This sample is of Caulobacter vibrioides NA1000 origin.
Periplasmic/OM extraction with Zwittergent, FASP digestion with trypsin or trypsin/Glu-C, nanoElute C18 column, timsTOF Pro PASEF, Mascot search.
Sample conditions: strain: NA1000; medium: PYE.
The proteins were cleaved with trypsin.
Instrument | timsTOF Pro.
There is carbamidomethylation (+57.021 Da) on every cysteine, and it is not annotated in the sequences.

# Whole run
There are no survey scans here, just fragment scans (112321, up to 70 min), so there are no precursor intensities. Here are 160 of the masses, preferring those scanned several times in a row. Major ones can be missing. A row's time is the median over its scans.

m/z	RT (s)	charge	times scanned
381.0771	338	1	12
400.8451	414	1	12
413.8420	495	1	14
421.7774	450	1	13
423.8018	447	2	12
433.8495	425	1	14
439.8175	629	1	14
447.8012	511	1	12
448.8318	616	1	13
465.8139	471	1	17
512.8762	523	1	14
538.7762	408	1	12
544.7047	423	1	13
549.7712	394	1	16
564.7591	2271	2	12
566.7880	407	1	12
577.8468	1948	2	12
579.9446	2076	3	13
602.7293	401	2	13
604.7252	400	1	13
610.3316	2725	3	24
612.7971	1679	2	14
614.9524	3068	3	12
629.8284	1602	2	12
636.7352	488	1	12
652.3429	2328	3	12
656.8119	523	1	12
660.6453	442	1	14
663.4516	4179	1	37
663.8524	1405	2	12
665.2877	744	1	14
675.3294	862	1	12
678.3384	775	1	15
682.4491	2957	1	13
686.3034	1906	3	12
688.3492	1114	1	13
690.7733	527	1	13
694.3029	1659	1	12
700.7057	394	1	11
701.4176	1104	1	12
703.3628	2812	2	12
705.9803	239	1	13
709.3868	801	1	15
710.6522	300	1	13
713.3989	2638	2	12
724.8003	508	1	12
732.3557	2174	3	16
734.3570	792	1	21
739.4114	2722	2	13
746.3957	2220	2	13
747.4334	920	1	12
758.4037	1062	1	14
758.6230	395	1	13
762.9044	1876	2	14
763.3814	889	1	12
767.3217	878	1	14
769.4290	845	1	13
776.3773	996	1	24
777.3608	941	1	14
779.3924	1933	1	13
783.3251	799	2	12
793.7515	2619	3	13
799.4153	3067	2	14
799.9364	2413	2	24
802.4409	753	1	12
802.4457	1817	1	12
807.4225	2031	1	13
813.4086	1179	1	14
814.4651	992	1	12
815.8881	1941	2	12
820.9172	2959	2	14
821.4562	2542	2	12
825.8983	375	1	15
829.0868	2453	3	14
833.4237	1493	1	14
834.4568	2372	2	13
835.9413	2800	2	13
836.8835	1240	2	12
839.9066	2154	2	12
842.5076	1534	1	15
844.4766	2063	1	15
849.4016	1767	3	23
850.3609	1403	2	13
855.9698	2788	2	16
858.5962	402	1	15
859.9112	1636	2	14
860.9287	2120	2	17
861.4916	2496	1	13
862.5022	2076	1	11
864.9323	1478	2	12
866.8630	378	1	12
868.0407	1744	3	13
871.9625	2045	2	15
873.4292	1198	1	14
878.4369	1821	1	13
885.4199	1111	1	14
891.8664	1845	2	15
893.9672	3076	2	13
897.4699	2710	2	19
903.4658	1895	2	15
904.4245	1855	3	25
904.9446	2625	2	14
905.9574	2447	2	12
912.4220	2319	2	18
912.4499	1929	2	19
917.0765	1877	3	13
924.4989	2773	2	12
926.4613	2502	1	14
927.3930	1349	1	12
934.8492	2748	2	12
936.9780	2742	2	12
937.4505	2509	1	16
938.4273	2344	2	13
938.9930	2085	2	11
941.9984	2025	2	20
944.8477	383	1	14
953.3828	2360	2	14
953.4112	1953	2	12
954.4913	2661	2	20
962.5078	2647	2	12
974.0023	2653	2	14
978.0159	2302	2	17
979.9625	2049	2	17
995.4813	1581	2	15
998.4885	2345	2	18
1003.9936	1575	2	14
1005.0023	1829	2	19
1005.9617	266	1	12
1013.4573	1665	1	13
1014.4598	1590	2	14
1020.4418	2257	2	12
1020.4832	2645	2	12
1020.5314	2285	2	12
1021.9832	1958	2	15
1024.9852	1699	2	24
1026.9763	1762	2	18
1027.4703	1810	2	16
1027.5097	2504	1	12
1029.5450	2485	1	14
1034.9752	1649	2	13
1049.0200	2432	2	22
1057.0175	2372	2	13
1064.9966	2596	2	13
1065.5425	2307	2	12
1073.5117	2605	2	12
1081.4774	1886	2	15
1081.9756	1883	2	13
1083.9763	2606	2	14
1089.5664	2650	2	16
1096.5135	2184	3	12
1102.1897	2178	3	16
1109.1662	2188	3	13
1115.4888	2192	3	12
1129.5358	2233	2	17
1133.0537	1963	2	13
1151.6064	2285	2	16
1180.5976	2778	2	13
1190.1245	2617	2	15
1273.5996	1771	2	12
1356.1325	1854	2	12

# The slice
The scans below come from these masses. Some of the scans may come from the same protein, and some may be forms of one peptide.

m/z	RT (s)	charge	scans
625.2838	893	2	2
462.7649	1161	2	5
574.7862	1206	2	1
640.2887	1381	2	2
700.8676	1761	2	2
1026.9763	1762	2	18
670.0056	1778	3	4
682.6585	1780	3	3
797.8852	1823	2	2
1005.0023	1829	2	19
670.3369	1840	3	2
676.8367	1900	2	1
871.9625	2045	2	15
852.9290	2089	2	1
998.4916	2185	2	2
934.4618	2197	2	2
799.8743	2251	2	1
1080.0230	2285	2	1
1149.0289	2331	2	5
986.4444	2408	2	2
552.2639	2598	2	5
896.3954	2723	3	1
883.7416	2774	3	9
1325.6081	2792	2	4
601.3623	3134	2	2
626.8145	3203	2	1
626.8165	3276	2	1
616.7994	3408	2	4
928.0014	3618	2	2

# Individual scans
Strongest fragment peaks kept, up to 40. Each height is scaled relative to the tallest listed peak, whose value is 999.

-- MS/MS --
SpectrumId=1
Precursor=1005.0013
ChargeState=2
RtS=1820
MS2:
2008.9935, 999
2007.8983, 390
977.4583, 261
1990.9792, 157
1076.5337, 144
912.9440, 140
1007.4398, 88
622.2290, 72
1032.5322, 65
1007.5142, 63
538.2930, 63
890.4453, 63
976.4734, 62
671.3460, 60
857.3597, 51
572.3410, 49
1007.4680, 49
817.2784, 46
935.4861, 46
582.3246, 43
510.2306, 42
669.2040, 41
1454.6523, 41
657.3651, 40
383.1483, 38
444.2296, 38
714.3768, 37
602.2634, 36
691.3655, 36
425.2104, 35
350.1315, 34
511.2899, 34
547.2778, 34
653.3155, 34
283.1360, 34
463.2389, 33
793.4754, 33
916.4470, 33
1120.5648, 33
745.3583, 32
Interpreted peaks: 547.28 = y5+, 890.45 = y8+ +TNQ, 977.46 = y9+ +S, 1076.53 = y10+ +V, 912.94 = y17++, 671.35 = b7+, 1032.53 = b10+ +YVV, 425.21 = b5-H2O+, 538.29 = b6-H2O+, 653.32 = b7-H2O+, 916.45 = b9-NH3+, 2008.99 = precursor+
Possible sequences:
1. LANGSIDYVVSTNQN[Deamidated]VASR (leaning)
2. LANGSIDYVVSTNQ[Deamidated]NVASR (doubtful)
3. LANGSIDYVVSTN[Deamidated]QNVASR (doubtful)
Too few site-determining ions to place the modification firmly.
Source protein: TonB-dependent receptor (CCNA_02910, A0A0H3CBS1)

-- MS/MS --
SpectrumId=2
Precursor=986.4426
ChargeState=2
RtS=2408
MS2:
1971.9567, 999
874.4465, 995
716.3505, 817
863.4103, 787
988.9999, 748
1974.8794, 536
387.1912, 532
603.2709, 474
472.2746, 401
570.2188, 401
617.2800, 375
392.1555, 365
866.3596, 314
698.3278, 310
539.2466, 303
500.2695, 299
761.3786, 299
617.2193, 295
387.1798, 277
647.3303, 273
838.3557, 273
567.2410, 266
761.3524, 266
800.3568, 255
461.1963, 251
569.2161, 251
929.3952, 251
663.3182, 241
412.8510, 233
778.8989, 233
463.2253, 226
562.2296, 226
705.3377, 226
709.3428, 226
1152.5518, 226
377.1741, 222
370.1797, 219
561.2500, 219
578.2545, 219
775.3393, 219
Interpreted peaks: 392.16 = y3+ +NVC, 387.19 = b4+, 500.27 = b5+ +I, 716.35 = b7+ +DT, 863.41 = b8+ +F, 698.33 = b7-H2O+, 472.27 = a5+
Possible sequences:
1. VTDAIDTFGGGTANLM[Oxidation]NVC (leaning)
Source protein: TonB-dependent receptor (CCNA_02910, A0A0H3CBS1), if the peptide is right

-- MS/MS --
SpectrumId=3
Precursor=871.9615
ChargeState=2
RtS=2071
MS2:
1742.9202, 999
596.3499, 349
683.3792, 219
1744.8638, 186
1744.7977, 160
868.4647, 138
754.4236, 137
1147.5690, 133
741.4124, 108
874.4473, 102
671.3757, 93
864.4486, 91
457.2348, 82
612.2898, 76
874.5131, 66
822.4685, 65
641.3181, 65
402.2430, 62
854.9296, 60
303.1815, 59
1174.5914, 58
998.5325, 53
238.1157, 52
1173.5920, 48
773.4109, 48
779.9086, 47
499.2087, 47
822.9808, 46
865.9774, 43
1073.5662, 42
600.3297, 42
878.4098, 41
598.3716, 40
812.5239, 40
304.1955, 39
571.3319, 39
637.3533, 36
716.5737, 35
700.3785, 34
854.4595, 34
Interpreted peaks: 303.18 = y3+ +AGR, 402.24 = y4+ +V, 596.35 = y6+ +PP, 683.38 = y7+ +S, 754.42 = y8+ +A, 868.46 = y9+ +N, 1173.59 = y12+ +TGF, 779.91 = y16++, 457.23 = b5+, 671.38 = b7+ +LT, 1147.57 = b12+, 1742.92 = precursor+, 1174.59 = y12+ isotope
Possible sequences:
1. LATGNLTGFNASPPVAGR (confident)
Source protein: TonB-dependent receptor (CCNA_02910, A0A0H3CBS1)

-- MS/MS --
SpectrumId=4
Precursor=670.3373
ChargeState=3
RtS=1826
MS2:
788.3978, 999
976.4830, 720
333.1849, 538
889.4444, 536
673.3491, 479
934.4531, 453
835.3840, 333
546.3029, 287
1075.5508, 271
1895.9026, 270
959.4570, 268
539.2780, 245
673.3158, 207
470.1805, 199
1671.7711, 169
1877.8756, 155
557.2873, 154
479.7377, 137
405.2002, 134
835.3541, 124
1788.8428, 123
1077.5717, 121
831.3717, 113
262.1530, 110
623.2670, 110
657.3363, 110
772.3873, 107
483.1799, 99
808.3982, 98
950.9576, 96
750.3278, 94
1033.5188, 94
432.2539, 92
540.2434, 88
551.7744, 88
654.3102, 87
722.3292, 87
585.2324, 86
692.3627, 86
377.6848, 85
Interpreted peaks: 262.15 = y2+ +SR, 333.18 = y3+ +A, 432.25 = y4+ +V, 546.30 = y5+ +N, 788.40 = y7+ +NQ, 889.44 = y8+ +T, 976.48 = y9+ +S, 1075.55 = y10+ +V, 1895.90 = y18+, 557.29 = b6+, 835.38 = b8+ +DY, 934.45 = b9+ +V, 1033.52 = b10+ +V, 657.34 = y6-NH3+, 959.46 = y9-NH3+, 479.74 = y9-H2O++, 1877.88 = y18-H2O+, 539.28 = b6-H2O+, 654.31 = b7-H2O+
Possible sequences:
1. LAN[Deamidated]GSIDYVVSTNQNVASR (fairly confident)
Source protein: TonB-dependent receptor (CCNA_02910, A0A0H3CBS1)

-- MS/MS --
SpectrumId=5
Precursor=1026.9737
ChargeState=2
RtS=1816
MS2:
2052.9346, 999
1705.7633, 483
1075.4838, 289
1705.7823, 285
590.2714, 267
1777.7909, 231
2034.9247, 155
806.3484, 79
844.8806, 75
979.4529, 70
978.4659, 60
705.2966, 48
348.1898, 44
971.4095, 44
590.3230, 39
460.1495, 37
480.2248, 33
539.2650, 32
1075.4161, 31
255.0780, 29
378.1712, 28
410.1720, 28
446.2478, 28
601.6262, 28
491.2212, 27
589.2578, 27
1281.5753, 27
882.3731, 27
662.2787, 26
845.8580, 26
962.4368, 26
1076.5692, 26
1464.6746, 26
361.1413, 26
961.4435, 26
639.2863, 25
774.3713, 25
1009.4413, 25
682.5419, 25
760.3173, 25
Interpreted peaks: 590.27 = y5+, 705.30 = y6+ +D, 806.35 = y7+ +T, 1075.48 = y10+ +PTA, 1705.76 = y16+, 348.19 = b3+ +LYA, 774.37 = b7+, 978.47 = b9+ +GF, 844.88 = y16-NH3++, 961.44 = b9-NH3+, 2052.93 = precursor+, 460.15 = internal DPCS
Possible sequences:
1. LYAPQSNGFPTATDPCSAR (fairly confident)
Source protein: TonB-dependent receptor (CCNA_02910, A0A0H3CBS1)

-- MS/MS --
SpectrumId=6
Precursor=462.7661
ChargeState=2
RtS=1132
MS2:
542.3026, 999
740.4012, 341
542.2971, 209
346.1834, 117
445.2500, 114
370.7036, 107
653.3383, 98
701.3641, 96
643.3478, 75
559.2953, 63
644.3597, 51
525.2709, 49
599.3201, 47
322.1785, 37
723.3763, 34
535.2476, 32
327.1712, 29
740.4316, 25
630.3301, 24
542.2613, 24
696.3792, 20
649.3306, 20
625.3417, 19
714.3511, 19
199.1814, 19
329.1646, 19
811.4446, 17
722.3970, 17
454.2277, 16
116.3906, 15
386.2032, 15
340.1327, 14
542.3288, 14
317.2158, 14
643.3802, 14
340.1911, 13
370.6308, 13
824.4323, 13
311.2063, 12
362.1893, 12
Interpreted peaks: 346.18 = y3+ +GNR, 445.25 = y4+ +V, 542.30 = y5+ +P, 643.35 = y6+ +T, 322.18 = y6++, 740.40 = y7+ +P, 370.70 = y7++, 811.44 = y8+ +A, 525.27 = y5-NH3+, 625.34 = y6-H2O+, 722.40 = y7-H2O+, 723.38 = y7-NH3+, 362.19 = y7-NH3++
Possible sequences:
1. LAPTPVGNR (confident)
Source protein: TonB-dependent receptor (CCNA_02910, A0A0H3CBS1)

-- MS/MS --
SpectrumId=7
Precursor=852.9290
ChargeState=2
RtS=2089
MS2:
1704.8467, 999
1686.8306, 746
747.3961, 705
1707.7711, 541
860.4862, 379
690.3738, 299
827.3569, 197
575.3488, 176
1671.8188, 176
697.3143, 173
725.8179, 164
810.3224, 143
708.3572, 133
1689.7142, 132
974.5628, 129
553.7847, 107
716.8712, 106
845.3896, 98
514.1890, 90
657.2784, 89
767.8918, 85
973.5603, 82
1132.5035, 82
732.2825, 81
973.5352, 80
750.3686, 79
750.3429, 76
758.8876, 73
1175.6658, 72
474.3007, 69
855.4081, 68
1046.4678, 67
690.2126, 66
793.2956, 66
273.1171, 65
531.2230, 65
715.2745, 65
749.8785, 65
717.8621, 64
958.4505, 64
Interpreted peaks: 474.30 = y4+, 575.35 = y5+ +T, 690.37 = y6+ +D, 747.40 = y7+ +G, 860.49 = y8+ +L, 973.56 = y9+ +L, 716.87 = y14++, 273.12 = b3+ +GNT, 531.22 = b6+ +NGS, 732.28 = b8+ +NS, 958.45 = b10+ +LL, 708.36 = y14-NH3++, 758.89 = y15-NH3++, 514.19 = b6-NH3+, 827.36 = b9-H2O+, 1704.85 = precursor+
Possible sequences:
1. GNTNGSNSLLGDTSLVR (confident)
Source protein: TonB-dependent receptor (CCNA_02910, A0A0H3CBS1)

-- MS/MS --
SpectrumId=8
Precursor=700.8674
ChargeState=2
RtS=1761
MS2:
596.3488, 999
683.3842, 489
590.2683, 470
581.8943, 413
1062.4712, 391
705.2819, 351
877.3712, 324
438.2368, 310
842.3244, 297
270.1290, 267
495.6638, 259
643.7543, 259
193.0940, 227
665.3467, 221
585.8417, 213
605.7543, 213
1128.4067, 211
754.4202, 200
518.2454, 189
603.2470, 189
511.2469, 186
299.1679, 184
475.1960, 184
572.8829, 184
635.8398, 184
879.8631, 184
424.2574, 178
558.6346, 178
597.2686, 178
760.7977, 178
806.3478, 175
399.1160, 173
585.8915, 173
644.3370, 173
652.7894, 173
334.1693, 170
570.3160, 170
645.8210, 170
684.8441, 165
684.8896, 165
Relative to scan 3, this peptide measures about 342.19 Da lighter. Shared peaks include that scan's y6+, y7+ and y8+.
Interpreted peaks: 596.35 = y6+, 683.38 = y7+ +S, 754.42 = y8+ +A
Possible sequences:
1. NLTGFNASPPVAGR (tentative)
Source protein: TonB-dependent receptor (CCNA_02910, A0A0H3CBS1), if the peptide is right

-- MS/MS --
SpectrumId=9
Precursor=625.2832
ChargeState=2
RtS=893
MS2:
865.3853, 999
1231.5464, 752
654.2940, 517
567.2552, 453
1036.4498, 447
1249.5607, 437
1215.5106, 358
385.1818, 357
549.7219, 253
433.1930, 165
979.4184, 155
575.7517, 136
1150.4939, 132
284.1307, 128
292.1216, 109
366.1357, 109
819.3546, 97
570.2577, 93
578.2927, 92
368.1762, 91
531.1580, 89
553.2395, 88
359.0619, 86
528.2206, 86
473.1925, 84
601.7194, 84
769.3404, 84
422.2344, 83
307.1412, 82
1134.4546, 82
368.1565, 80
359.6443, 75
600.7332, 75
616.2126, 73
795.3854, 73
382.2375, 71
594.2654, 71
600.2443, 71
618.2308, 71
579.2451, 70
Interpreted peaks: 307.14 = y2+ +CK, 567.26 = y4+ +PY, 654.29 = y5+ +S, 865.39 = y7+ +PN, 433.19 = y7++, 979.42 = y8+ +N, 1036.45 = y9+ +G, 1150.49 = y10+ +N, 575.75 = y10++, 385.18 = b4+, 368.16 = b4-NH3+, 579.25 = b6-NH3+, 1249.56 = precursor+
Possible sequences:
1. VNGNPNSPYCK (confident)
Source protein: TonB-dependent receptor (CCNA_02910, A0A0H3CBS1)

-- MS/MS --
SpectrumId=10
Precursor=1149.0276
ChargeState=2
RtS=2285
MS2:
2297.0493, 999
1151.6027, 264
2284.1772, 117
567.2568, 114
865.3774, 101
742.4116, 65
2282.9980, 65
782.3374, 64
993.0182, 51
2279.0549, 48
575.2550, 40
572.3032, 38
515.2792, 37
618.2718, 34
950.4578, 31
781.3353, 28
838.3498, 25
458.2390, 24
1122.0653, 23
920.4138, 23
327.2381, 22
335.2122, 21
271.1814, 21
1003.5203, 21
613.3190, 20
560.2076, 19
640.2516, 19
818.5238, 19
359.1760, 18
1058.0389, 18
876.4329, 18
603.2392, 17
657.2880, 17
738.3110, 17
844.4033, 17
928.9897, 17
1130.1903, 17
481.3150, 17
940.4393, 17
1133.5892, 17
Interpreted peaks: 567.26 = y4+, 865.38 = y7+ +PNS, 920.41 = y16++, 359.18 = b3+ +LMN, 458.24 = b4+ +V, 618.27 = b5+ +C, 781.34 = b6+ +Y, 838.35 = b7+ +G, 2297.05 = precursor+
Possible sequences:
1. LMNVCYGPLVNGNPNSPYCK (fairly confident)
Source protein: TonB-dependent receptor (CCNA_02910, A0A0H3CBS1)

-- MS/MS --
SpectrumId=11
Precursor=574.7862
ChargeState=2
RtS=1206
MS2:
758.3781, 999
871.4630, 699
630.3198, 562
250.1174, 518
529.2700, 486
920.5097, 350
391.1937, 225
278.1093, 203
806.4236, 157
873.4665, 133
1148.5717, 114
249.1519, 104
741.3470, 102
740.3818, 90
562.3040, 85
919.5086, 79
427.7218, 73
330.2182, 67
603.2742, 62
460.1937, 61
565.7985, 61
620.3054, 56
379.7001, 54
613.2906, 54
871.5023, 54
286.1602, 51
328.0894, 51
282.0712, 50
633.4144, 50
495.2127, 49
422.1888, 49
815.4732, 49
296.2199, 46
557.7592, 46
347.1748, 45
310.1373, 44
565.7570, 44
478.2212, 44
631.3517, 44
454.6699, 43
Interpreted peaks: 529.27 = y4+, 630.32 = y5+ +T, 758.38 = y6+ +Q, 379.70 = y6++, 871.46 = y7+ +I, 278.11 = b2+ +NY, 391.19 = b3+ +I, 620.31 = b5+ +QT, 613.29 = y5-NH3+, 740.38 = y6-H2O+, 741.35 = y6-NH3+, 427.72 = y7-NH3++, 603.27 = b5-NH3+, 250.12 = a2+, 1148.57 = precursor+
Possible sequences:
1. NYIQTPQER (confident)
Source protein: TonB-dependent receptor (CCNA_02910, A0A0H3CBS1)

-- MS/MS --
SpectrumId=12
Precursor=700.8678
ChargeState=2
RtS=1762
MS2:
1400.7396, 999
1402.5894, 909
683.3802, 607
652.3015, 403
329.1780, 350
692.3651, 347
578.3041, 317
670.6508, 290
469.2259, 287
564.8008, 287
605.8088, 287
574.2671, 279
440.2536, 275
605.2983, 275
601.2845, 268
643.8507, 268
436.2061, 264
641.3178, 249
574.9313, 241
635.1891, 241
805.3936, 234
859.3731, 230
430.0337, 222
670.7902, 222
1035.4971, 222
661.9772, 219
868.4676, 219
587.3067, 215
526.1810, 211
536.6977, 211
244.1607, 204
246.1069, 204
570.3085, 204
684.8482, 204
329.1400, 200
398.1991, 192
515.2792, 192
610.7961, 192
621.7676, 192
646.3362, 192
Against scan 3, this peptide measures about 342.19 Da lighter. Recurring here: that scan's y7+ and y9+. Shifted by that mass: scan 3's b12+ to 805.39 (b8+ here).
Interpreted peaks: 683.38 = y7+, 868.47 = y9+ +NA, 587.31 = y12++ +TGF, 643.85 = y13++ +L, 329.18 = b3+ +NLT, 805.39 = b8+, 578.30 = y12-H2O++, 692.37 = precursor-NH3++, 1400.74 = precursor+
Possible sequences:
1. NLTGFNASPPVAGR (leaning)
Source protein: TonB-dependent receptor (CCNA_02910, A0A0H3CBS1), if the peptide is right

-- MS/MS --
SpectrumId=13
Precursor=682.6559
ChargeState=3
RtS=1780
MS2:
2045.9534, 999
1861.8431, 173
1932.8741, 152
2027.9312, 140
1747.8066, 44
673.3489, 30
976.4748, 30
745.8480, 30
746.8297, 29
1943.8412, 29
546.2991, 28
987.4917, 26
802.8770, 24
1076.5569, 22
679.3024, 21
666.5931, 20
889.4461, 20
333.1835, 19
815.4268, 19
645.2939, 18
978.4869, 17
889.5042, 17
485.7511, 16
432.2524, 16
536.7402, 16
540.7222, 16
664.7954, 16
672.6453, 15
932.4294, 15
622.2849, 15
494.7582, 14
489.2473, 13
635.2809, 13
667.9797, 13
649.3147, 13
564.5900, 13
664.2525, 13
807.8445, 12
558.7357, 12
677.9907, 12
Interpreted peaks: 333.18 = y3+ +ASR, 432.25 = y4+ +V, 546.30 = y5+ +N, 889.45 = y8+ +TNQ, 976.47 = y9+ +S, 1747.81 = y16+, 1861.84 = y17+ +N, 1932.87 = y18+ +A, 2045.95 = precursor+
Possible sequences:
1. LANGSIDYVVSTNQNVASR + a calcium ion in place of two protons (+37.947 Da) (site open) (tentative)
Source protein: TonB-dependent receptor (CCNA_02910, A0A0H3CBS1), if the peptide is right

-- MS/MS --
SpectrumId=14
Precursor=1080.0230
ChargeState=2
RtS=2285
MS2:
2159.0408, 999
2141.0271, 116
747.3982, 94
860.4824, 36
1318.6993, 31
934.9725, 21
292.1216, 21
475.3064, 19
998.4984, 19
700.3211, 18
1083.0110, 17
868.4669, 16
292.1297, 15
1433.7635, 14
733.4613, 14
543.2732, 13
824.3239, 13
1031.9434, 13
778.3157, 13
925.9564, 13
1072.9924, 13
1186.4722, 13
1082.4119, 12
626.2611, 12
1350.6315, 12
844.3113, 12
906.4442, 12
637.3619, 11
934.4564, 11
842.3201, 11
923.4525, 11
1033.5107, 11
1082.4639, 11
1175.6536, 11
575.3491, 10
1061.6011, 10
Compared with scan 7, this peptide measures about 454.19 Da heavier. Shared peaks include scan 7's y5+, y7+ and y8+. Moved by the same mass: that scan's b8+ to 1186.47 (b11+ here).
Interpreted peaks: 575.35 = y5+, 747.40 = y7+ +GD, 860.48 = y8+ +L, 1318.70 = y13+, 934.46 = y18++, 998.50 = y19++ +Q, 292.13 = b2+ +YQ, 626.26 = b5+ +YGN, 1186.47 = b11+, 925.96 = y18-NH3++, 824.32 = b7-NH3+, 1082.41 = b10-NH3+, 2159.04 = precursor+
Possible sequences:
1. YQYGNTNGSNSLLGDTSLVR (fairly confident)
Source protein: TonB-dependent receptor (CCNA_02910, A0A0H3CBS1)

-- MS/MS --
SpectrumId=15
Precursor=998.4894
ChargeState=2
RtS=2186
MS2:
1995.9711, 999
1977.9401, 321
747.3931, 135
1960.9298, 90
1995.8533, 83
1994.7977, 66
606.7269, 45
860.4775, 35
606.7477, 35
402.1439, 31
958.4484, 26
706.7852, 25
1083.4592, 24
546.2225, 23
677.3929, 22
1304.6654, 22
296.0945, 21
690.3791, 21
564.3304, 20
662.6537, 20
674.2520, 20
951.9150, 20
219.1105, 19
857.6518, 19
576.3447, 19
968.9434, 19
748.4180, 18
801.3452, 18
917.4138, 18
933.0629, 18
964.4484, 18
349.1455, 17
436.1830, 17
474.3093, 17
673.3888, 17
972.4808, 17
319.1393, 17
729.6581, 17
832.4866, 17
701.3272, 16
Compared with scan 7, the neutral mass is about 291.12 Da heavier. Recurring here: that scan's y4+, y6+, y7+ and y8+.
Interpreted peaks: 474.31 = y4+, 690.38 = y6+ +DT, 747.39 = y7+ +G, 860.48 = y8+ +L, 349.15 = b3+ +QYG, 546.22 = b5-H2O+, 1995.97 = precursor+
Possible sequences:
1. QYGNTNGSNSLLGDTSLVR (fairly confident)
Source protein: TonB-dependent receptor (CCNA_02910, A0A0H3CBS1)

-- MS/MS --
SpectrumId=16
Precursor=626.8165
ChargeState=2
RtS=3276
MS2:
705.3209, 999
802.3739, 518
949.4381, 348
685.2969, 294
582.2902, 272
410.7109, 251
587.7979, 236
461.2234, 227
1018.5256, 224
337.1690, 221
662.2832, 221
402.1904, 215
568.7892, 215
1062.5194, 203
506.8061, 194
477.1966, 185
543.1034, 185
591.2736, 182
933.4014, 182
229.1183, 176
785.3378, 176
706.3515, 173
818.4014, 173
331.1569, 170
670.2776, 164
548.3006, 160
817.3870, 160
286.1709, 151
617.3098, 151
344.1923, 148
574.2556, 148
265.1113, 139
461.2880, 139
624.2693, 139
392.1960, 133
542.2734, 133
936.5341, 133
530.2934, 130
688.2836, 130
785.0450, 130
Interpreted peaks: 548.30 = y5+, 591.27 = b5+, 705.32 = b6+ +N, 802.37 = b7+ +P, 949.44 = b8+ +F, 1062.52 = b9+ +L, 286.17 = y3-H2O+, 530.29 = y5-H2O+, 344.19 = b3-H2O+, 574.26 = b5-NH3+, 688.28 = b6-NH3+, 785.34 = b7-NH3+
Possible sequences:
1. FTLDNNPFLTA (confident)
Source protein: TonB-dependent receptor (CCNA_02910, A0A0H3CBS1)

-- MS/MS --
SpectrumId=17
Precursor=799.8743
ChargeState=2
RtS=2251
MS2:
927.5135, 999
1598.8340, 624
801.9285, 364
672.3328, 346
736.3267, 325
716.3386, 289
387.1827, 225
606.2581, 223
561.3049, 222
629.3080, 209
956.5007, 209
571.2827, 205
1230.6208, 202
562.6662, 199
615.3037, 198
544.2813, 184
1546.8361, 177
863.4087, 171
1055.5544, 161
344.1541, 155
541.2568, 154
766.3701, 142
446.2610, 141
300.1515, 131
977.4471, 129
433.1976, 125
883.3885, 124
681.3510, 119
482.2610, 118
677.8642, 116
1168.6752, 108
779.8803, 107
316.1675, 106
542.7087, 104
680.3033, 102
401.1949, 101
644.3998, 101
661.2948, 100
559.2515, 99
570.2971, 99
Interpreted peaks: 736.33 = y8+, 883.39 = y9+ +F, 387.18 = b4+, 716.34 = b7+ +IDT, 863.41 = b8+ +F, 977.45 = b10+ +GG, 615.30 = y7-CH4SO+, 661.29 = y7-H2O+, 482.26 = b5-H2O+, 300.15 = internal DAI, 344.15 = internal GTAN
Possible sequences:
1. VTDAIDTFGGGTANLM[Oxidation] (fairly confident)
Source protein: TonB-dependent receptor (CCNA_02910, A0A0H3CBS1)

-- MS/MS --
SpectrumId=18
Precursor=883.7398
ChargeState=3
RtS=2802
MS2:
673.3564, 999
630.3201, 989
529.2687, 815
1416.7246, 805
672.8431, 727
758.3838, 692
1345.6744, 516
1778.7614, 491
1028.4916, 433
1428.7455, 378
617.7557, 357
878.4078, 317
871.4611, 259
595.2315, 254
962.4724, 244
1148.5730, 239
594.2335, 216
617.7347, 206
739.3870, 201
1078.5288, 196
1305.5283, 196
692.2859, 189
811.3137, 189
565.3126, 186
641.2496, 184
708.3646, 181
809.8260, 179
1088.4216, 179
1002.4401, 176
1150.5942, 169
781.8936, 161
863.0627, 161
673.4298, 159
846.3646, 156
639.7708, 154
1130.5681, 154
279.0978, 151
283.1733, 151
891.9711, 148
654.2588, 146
Relative to scan 11, this peptide measures about 1500.64 Da heavier. Recurring here: that scan's y4+, y5+, y6+ and y7+. Moved by the same mass: that scan's b2+ to 1778.76 (b15+ here).
Interpreted peaks: 529.27 = y4+, 630.32 = y5+ +T, 758.38 = y6+ +Q, 871.46 = y7+ +I, 1148.57 = y9+ +NY, 672.84 = y11++ +PV, 708.36 = y12++ +A, 781.89 = y13++ +F, 1028.49 = y17++, 279.10 = b2+ +YD, 594.23 = b5+ +DTV, 1305.53 = b11+, 1778.76 = b15+, 1130.57 = y9-H2O+, 962.47 = y16-NH3++
Possible sequences:
1. YDDTVDTYNFAPVNYIQTPQER (fairly confident)
Source protein: TonB-dependent receptor (CCNA_02910, A0A0H3CBS1)

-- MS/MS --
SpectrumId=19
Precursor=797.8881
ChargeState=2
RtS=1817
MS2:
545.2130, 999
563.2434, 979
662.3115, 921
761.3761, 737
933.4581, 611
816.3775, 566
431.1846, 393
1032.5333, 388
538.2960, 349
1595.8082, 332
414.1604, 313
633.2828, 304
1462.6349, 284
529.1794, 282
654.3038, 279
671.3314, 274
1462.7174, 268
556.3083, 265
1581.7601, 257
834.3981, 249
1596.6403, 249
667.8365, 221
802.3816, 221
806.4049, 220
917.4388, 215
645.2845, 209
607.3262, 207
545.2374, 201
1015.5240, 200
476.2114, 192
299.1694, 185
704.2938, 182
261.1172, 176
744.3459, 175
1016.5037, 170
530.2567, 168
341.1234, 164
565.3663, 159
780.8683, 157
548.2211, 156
Interpreted peaks: 261.12 = y2+ +QN, 476.21 = y4+ +TN, 563.24 = y5+ +S, 662.31 = y6+ +V, 761.38 = y7+ +V, 299.17 = b3+ +LAN, 556.31 = b6+ +GSI, 671.33 = b7+ +D, 834.40 = b8+ +Y, 933.46 = b9+ +V, 1032.53 = b10+ +V, 1462.72 = b14+, 545.24 = y5-H2O+, 645.28 = y6-NH3+, 744.35 = y7-NH3+, 538.30 = b6-H2O+, 654.30 = b7-NH3+, 816.38 = b8-H2O+, 1015.52 = b10-NH3+, 806.40 = a8+, 431.18 = internal STNQ
Possible sequences:
1. LANGSIDYVVSTNQN (confident)
Source protein: TonB-dependent receptor (CCNA_02910, A0A0H3CBS1)

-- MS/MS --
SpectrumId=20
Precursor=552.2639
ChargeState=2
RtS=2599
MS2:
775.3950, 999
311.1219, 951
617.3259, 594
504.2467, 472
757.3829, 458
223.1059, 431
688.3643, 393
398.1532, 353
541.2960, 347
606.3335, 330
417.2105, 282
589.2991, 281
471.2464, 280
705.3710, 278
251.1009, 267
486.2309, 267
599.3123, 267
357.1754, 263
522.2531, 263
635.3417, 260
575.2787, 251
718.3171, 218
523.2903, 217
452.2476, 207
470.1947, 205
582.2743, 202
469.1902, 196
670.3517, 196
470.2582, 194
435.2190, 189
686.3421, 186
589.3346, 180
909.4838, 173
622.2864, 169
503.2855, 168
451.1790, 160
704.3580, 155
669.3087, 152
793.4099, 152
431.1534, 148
Interpreted peaks: 311.12 = y2+ +YE, 398.15 = y3+ +S, 469.19 = y4+ +A, 582.27 = y5+ +L, 669.31 = y6+ +S, 435.22 = b4+, 522.25 = b5+ +S, 635.34 = b6+ +L, 793.41 = b8+ +AS, 451.18 = y4-H2O+, 417.21 = b4-H2O+, 504.25 = b5-H2O+, 617.33 = b6-H2O+, 688.36 = b7-H2O+, 775.40 = b8-H2O+, 223.11 = internal SY-CO, 251.10 = internal SY
Possible sequences:
1. FSVTSLASYE (confident)
Source protein: TonB-dependent receptor (CCNA_02910, A0A0H3CBS1)

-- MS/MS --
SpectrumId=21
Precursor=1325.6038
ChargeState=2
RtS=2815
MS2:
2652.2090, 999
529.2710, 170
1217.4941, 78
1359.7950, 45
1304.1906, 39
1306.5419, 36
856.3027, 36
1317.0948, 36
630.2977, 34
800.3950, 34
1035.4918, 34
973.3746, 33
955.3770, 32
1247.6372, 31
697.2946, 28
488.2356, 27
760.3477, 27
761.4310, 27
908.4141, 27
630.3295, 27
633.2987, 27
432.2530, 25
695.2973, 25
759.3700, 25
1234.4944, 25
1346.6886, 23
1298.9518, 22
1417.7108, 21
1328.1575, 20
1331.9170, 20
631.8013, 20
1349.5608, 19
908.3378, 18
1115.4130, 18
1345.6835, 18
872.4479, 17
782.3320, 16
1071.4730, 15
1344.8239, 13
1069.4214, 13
Against scan 18, this peptide measures about 1.00 Da heavier. Shared peaks include that scan's y4+ and y5+. Moved by the same mass: scan 18's y6+ to 759.37, y7+ to 872.45.
Interpreted peaks: 529.27 = y4+, 630.33 = y5+ +T, 759.37 = y6+ +Q[Deamidated], 872.45 = y7+ +I, 1035.49 = y8+ +Y, 1345.68 = y11+ +PVN, 973.37 = b8+, 1234.49 = b10+ +NF, 955.38 = b8-H2O+, 1069.42 = b9-H2O+, 1317.09 = precursor-NH3++, 1346.69 = y11+ isotope
Possible sequences:
1. YDDTVDTYNFAPVNYIQ[Deamidated]TPQER (fairly confident)
Source protein: TonB-dependent receptor (CCNA_02910, A0A0H3CBS1)

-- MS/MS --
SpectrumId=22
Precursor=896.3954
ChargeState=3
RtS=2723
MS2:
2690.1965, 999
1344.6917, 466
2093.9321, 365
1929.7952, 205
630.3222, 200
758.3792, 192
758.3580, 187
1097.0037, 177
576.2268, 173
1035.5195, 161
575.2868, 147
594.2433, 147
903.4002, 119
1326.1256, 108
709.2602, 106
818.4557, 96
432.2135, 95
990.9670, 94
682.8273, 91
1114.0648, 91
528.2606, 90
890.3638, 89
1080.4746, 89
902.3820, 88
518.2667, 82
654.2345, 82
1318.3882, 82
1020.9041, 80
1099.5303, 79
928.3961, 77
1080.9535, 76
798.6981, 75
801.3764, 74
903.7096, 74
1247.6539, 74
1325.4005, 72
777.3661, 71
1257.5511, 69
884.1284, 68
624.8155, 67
Interpreted peaks: 630.32 = y5+, 758.38 = y6+ +Q, 1344.69 = y11+, 2093.93 = y17+, 1097.00 = y18++ +V, 594.24 = b5+, 1929.80 = b16+, 576.23 = b5-H2O+
Possible sequences:
1. YDDTVDTYNFAPVNYIQTPQER and a potassium ion in place of a proton (+37.956 Da), position not fixed by the fragments (tentative)
Source protein: TonB-dependent receptor (CCNA_02910, A0A0H3CBS1), if the peptide is right

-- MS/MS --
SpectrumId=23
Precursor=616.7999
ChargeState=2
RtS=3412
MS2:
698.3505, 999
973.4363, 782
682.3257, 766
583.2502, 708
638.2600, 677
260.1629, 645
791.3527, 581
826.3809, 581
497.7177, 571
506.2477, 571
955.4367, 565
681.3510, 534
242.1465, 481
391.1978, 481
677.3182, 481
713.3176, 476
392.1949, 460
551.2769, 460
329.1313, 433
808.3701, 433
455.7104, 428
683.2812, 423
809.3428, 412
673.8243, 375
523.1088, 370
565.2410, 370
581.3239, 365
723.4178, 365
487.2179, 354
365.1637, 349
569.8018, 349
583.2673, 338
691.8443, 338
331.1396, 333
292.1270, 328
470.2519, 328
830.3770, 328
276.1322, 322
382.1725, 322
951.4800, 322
Interpreted peaks: 260.16 = y2+ +QI, 551.28 = y5+ +SGF, 698.35 = y6+ +F, 682.33 = b6+, 826.38 = b8+ +SG, 973.44 = b9+ +F, 808.37 = b8-H2O+, 809.34 = b8-NH3+, 955.44 = b9-H2O+
Possible sequences:
1. VSSFNFSGFQI (leaning)
Source protein: TonB-dependent receptor (CCNA_02910, A0A0H3CBS1), if the peptide is right

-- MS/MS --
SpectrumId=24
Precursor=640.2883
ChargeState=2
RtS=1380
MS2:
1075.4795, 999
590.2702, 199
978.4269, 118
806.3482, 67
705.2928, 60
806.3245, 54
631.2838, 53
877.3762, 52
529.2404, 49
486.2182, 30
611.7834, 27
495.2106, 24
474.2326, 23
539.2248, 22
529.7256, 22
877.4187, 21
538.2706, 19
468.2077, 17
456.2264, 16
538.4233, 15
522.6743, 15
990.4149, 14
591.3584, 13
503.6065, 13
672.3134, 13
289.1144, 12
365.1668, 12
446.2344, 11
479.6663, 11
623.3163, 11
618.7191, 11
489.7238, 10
Against scan 5, the neutral mass is about 773.37 Da lighter. The peaks in common include that scan's y5+, y6+, y7+ and y10+.
Interpreted peaks: 590.27 = y5+, 705.29 = y6+ +D, 806.35 = y7+ +T, 877.38 = y8+ +A, 978.43 = y9+ +T, 489.72 = y9++, 1075.48 = y10+ +P, 611.78 = y11++ +F, 474.23 = b5+, 529.24 = y10-H2O++, 529.73 = y10-NH3++, 456.23 = b5-H2O+, 446.23 = a5+, 631.28 = precursor-H2O++, 486.22 = internal PTATD
Possible sequences:
1. GFPTATDPCSAR (confident)
Source protein: TonB-dependent receptor (CCNA_02910, A0A0H3CBS1)

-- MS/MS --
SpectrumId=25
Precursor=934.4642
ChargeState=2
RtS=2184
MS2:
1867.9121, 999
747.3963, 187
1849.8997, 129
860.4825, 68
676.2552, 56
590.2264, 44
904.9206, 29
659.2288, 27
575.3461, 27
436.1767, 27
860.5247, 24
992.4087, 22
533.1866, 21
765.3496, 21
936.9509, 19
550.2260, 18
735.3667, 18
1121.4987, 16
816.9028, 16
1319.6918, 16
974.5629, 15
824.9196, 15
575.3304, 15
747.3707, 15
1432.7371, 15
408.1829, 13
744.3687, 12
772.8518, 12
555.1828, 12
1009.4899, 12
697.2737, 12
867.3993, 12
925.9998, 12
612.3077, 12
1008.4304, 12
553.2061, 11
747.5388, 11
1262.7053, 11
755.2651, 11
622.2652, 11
Against scan 7, this peptide measures about 163.07 Da heavier. Recurring here: scan 7's y5+, y7+ and y8+. Shifted by that mass: scan 7's b3+ to 436.18 (b4+ here).
Interpreted peaks: 575.35 = y5+, 747.40 = y7+ +GD, 860.48 = y8+ +L, 1432.74 = y14+, 436.18 = b4+, 550.23 = b5+ +N, 1008.43 = b10+, 590.23 = b6-NH3+, 676.26 = b7-H2O+, 408.18 = a4+, 1867.91 = precursor+
Possible sequences:
1. YGNTNGSNSLLGDTSLVR (fairly confident)
Source protein: TonB-dependent receptor (CCNA_02910, A0A0H3CBS1)

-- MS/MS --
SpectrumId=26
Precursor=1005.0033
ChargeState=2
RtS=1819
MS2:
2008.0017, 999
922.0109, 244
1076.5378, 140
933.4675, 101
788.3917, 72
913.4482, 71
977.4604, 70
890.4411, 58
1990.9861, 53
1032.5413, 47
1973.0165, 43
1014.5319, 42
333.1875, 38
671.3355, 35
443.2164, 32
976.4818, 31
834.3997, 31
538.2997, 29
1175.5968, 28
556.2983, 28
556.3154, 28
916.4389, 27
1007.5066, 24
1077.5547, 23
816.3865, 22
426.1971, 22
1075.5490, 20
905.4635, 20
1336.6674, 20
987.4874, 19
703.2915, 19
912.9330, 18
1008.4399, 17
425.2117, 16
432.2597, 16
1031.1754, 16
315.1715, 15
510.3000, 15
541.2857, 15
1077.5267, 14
Interpreted peaks: 333.19 = y3+ +ASR, 432.26 = y4+ +V, 890.44 = y8+, 977.46 = y9+ +S, 1076.54 = y10+ +V, 1175.60 = y11+ +V, 912.93 = y17++, 443.22 = b5+, 556.32 = b6+ +I, 671.34 = b7+ +D, 834.40 = b8+ +Y, 933.47 = b9+ +V, 1032.54 = b10+ +V, 315.17 = y3-H2O+, 425.21 = b5-H2O+, 426.20 = b5-NH3+, 538.30 = b6-H2O+, 816.39 = b8-H2O+, 916.44 = b9-NH3+, 1014.53 = b10-H2O+
Possible sequences:
1. LANGSIDYVVSTNQ[Deamidated]NVASR (doubtful)
2. LANGSIDYVVSTNQN[Deamidated]VASR (doubtful)
3. LANGSIDYVVSTN[Deamidated]QNVASR (doubtful)
Too few site-determining ions to place the modification firmly.
Source protein: TonB-dependent receptor (CCNA_02910, A0A0H3CBS1)

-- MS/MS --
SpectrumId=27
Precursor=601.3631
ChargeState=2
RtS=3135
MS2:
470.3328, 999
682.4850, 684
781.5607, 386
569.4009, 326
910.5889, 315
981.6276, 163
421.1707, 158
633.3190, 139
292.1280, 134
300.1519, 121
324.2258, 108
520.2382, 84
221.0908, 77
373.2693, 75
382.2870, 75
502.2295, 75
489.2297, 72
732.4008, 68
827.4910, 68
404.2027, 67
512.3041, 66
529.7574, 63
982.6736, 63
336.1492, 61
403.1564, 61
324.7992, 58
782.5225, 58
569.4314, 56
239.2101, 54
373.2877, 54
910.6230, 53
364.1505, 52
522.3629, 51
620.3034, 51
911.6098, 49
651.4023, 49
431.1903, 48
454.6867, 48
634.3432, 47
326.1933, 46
Interpreted peaks: 373.29 = y3+ +LLK, 470.33 = y4+ +P, 569.40 = y5+ +V, 682.49 = y6+ +L, 781.56 = y7+ +V, 910.59 = y8+ +E, 981.63 = y9+ +A, 221.09 = b2+ +GY, 292.13 = b3+ +A, 421.17 = b4+ +E, 520.24 = b5+ +V, 633.32 = b6+ +L, 732.40 = b7+ +V, 403.16 = b4-H2O+, 502.23 = b5-H2O+, 300.15 = internal AEV, 324.23 = internal PLL, 364.15 = internal YAE
Possible sequences:
1. GYAEVLVPLLK (confident)
Source protein: TonB-dependent receptor (CCNA_02910, A0A0H3CBS1)

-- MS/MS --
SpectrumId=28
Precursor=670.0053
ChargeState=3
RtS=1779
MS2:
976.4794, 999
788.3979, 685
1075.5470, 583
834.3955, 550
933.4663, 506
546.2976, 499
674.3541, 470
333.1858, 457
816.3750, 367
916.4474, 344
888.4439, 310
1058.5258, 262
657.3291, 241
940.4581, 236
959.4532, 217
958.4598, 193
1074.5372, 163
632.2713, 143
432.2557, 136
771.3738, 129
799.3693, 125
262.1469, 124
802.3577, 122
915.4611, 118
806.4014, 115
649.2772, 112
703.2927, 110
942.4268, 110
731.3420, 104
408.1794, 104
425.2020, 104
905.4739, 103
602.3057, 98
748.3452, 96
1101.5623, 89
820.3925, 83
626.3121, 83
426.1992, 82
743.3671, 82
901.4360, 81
Relative to scan 4, this peptide measures about 1.00 Da lighter. Recurring here: that scan's y2+, y3+, y4+, y5+, y7+, y9+ and y10+. Moved by the same mass: scan 4's b8+ to 834.40, b9+ to 933.47.
Interpreted peaks: 262.15 = y2+ +SR, 333.19 = y3+ +A, 432.26 = y4+ +V, 546.30 = y5+ +N, 674.35 = y6+ +Q, 788.40 = y7+ +N, 976.48 = y9+ +ST, 1075.55 = y10+ +V, 834.40 = b8+, 933.47 = b9+ +V, 657.33 = y6-NH3+, 771.37 = y7-NH3+, 958.46 = y9-H2O+, 959.45 = y9-NH3+, 1058.53 = y10-NH3+, 426.20 = b5-NH3+, 816.38 = b8-H2O+, 915.46 = b9-H2O+, 916.45 = b9-NH3+, 1101.56 = b11-H2O+, 806.40 = a8+, 905.47 = a9+
Possible sequences:
1. LANGSIDYVVSTNQNVASR (confident)
Source protein: TonB-dependent receptor (CCNA_02910, A0A0H3CBS1)

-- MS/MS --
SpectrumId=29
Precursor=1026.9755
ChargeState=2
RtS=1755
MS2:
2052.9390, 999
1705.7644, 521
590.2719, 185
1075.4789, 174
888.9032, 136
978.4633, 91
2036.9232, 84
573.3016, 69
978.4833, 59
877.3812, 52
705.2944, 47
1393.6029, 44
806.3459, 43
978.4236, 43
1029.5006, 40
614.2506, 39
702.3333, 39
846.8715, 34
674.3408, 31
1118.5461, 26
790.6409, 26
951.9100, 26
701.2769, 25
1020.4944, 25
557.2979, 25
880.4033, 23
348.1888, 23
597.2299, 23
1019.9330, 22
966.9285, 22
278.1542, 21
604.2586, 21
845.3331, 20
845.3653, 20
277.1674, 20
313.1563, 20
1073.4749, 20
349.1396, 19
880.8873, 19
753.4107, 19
Same precursor as scan 5. The peaks in common include scan 5's b3+, b9+, y5+, y6+, y7+, y10+ and y16+.
Interpreted peaks: 590.27 = y5+, 705.29 = y6+ +D, 806.35 = y7+ +T, 877.38 = y8+ +A, 978.42 = y9+ +T, 1075.48 = y10+ +P, 1393.60 = y13+ +NGF, 1705.76 = y16+ +PQS, 888.90 = y17++ +A, 348.19 = b3+ +LYA, 573.30 = b5+ +PQ, 978.46 = b9+, 880.40 = y17-NH3++, 2052.94 = precursor+
Possible sequences:
1. LYAPQSNGFPTATDPCSAR (confident)
Source protein: TonB-dependent receptor (CCNA_02910, A0A0H3CBS1)

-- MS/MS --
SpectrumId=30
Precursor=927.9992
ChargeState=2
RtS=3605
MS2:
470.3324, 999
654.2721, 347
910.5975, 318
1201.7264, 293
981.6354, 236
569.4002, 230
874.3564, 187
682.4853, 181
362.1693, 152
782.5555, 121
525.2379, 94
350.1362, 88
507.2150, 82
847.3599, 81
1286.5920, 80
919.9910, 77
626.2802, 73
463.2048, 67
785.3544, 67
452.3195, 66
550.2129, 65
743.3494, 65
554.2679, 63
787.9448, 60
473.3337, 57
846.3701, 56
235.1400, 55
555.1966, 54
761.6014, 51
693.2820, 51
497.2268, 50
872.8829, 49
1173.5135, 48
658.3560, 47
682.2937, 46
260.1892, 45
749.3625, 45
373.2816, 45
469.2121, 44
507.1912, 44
Against scan 27, the neutral mass is about 653.27 Da heavier. Recurring here: that scan's y3+, y4+, y5+, y6+, y8+ and y9+. Moved by the same mass: that scan's b2+ to 874.36 (b7+ here), b5+ to 1173.51 (b10+ here), b6+ to 1286.59 (b11+ here).
Interpreted peaks: 373.28 = y3+ +LLK, 470.33 = y4+ +P, 569.40 = y5+ +V, 682.49 = y6+ +L, 910.60 = y8+ +EV, 981.64 = y9+ +A, 1201.73 = y11+ +GY, 362.17 = b3+ +FDV, 525.24 = b4+ +Y, 654.27 = b5+ +E, 874.36 = b7+ +GY, 1173.51 = b10+ +AEV, 1286.59 = b11+ +L, 452.32 = y4-H2O+, 787.94 = y14-H2O++, 507.22 = b4-H2O+, 693.28 = b6-H2O+, 626.28 = a5+, 846.37 = a7+, 350.14 = internal YEG
Possible sequences:
1. FDVYEGYAEVLVPLLK (confident)
Source protein: TonB-dependent receptor (CCNA_02910, A0A0H3CBS1)

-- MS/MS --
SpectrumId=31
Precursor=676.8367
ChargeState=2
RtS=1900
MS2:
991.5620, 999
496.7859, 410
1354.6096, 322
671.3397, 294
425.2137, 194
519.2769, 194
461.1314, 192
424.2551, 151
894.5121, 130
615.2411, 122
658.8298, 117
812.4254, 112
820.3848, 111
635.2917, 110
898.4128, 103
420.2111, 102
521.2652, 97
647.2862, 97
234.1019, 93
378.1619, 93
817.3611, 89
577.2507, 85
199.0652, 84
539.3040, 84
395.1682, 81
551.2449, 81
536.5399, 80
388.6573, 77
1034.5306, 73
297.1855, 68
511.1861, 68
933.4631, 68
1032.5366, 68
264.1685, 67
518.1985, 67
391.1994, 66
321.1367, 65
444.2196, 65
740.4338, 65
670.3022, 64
Compared with scan 19, the neutral mass is about 242.10 Da lighter. Shared peaks include scan 19's b7+, b9+ and b10+. Shifted by that mass: scan 19's y5+ to 321.14 (y3+ here), y6+ to 420.21 (y4+ here), y7+ to 519.28 (y5+ here).
Interpreted peaks: 321.14 = y3+ +STN, 420.21 = y4+ +V, 519.28 = y5+ +V, 671.34 = b7+, 933.46 = b9+ +YV, 1032.54 = b10+ +V, 425.21 = b5-H2O+, 817.36 = b8-NH3+
Possible sequences:
1. LANGSIDYVVSTN (fairly confident)
Source protein: TonB-dependent receptor (CCNA_02910, A0A0H3CBS1)

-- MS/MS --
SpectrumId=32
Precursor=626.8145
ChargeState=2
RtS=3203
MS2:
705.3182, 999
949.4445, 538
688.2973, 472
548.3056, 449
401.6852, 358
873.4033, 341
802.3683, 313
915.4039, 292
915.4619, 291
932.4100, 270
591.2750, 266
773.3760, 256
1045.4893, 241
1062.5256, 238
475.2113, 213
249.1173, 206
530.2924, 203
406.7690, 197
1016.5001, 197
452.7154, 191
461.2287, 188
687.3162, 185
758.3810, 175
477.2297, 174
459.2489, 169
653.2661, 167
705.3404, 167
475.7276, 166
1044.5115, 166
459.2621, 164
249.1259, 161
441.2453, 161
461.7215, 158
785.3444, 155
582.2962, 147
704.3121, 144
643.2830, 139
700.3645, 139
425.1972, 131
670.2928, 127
Same precursor as scan 16. Recurring here: scan 16's b5+, b6+, b7+, b8+, b9+ and y5+.
Interpreted peaks: 548.31 = y5+, 249.13 = b2+ +FT, 477.23 = b4+ +LD, 591.28 = b5+ +N, 705.32 = b6+ +N, 802.37 = b7+ +P, 949.44 = b8+ +F, 1062.53 = b9+ +L, 530.29 = y5-H2O+, 758.38 = y7-H2O+, 873.40 = y8-H2O+, 687.32 = b6-H2O+, 688.30 = b6-NH3+, 785.34 = b7-NH3+, 932.41 = b8-NH3+, 1044.51 = b9-H2O+, 1045.49 = b9-NH3+, 459.26 = internal PFLT
Possible sequences:
1. FTLDNNPFLTA (confident)
Source protein: TonB-dependent receptor (CCNA_02910, A0A0H3CBS1)

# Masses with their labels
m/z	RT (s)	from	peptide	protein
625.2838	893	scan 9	VNGNPNSPYCK	TonB-dependent receptor (A0A0H3CBS1)
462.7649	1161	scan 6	LAPTPVGNR	TonB-dependent receptor (A0A0H3CBS1)
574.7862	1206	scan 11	NYIQTPQER	TonB-dependent receptor (A0A0H3CBS1)
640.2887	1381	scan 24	GFPTATDPCSAR	TonB-dependent receptor (A0A0H3CBS1)
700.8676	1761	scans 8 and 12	NLTGFNASPPVAGR (uncertain)	TonB-dependent receptor (A0A0H3CBS1), if the peptide is right
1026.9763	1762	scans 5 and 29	LYAPQSNGFPTATDPCSAR	TonB-dependent receptor (A0A0H3CBS1)
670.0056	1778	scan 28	LANGSIDYVVSTNQNVASR	TonB-dependent receptor (A0A0H3CBS1)
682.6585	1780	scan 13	LANGSIDYVVSTNQNVASR plus a calcium ion in place of two protons (+37.947 Da), site not determined (only a guess)	TonB-dependent receptor (A0A0H3CBS1), if the peptide is right
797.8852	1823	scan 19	LANGSIDYVVSTNQN	TonB-dependent receptor (A0A0H3CBS1)
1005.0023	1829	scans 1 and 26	LANGSIDYVVSTNQN[Deamidated]VASR (site uncertain)	TonB-dependent receptor (A0A0H3CBS1)
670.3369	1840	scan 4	LAN[Deamidated]GSIDYVVSTNQNVASR	TonB-dependent receptor (A0A0H3CBS1)
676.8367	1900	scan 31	LANGSIDYVVSTN	TonB-dependent receptor (A0A0H3CBS1)
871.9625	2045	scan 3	LATGNLTGFNASPPVAGR	TonB-dependent receptor (A0A0H3CBS1)
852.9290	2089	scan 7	GNTNGSNSLLGDTSLVR	TonB-dependent receptor (A0A0H3CBS1)
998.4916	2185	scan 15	QYGNTNGSNSLLGDTSLVR	TonB-dependent receptor (A0A0H3CBS1)
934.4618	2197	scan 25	YGNTNGSNSLLGDTSLVR	TonB-dependent receptor (A0A0H3CBS1)
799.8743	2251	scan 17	VTDAIDTFGGGTANLM[Oxidation]	TonB-dependent receptor (A0A0H3CBS1)
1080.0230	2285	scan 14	YQYGNTNGSNSLLGDTSLVR	TonB-dependent receptor (A0A0H3CBS1)
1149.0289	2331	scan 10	LMNVCYGPLVNGNPNSPYCK	TonB-dependent receptor (A0A0H3CBS1)
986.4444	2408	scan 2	VTDAIDTFGGGTANLM[Oxidation]NVC (uncertain)	TonB-dependent receptor (A0A0H3CBS1), if the peptide is right
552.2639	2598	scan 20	FSVTSLASYE	TonB-dependent receptor (A0A0H3CBS1)
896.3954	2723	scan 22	YDDTVDTYNFAPVNYIQTPQER + a potassium ion in place of a proton (+37.956 Da) (site open) (only a guess)	TonB-dependent receptor (A0A0H3CBS1), if the peptide is right
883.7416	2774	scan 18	YDDTVDTYNFAPVNYIQTPQER	TonB-dependent receptor (A0A0H3CBS1)
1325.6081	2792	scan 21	YDDTVDTYNFAPVNYIQ[Deamidated]TPQER	TonB-dependent receptor (A0A0H3CBS1)
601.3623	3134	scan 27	GYAEVLVPLLK	TonB-dependent receptor (A0A0H3CBS1)
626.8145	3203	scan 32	FTLDNNPFLTA	TonB-dependent receptor (A0A0H3CBS1)
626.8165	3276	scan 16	FTLDNNPFLTA	TonB-dependent receptor (A0A0H3CBS1)
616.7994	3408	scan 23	VSSFNFSGFQI (uncertain)	TonB-dependent receptor (A0A0H3CBS1), if the peptide is right
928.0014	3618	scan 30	FDVYEGYAEVLVPLLK	TonB-dependent receptor (A0A0H3CBS1)

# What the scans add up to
- Scans 1, 3, 4, 5, 6, 7, 9, 10, 11, 14, 15, 16, 17, 18, 19, 20, 21, 24, 25, 26, 27, 28, 29, 30, 31 and 32: 20 peptides of TonB-dependent receptor (CCNA_02910, A0A0H3CBS1). These scans cover residues 291-322, 344-352, 356-366, 452-471, 566-599, 658-676, 749-782 and 787-805 of its 979 residues. Scans 2, 8, 12, 13, 22 and 23 may belong here too.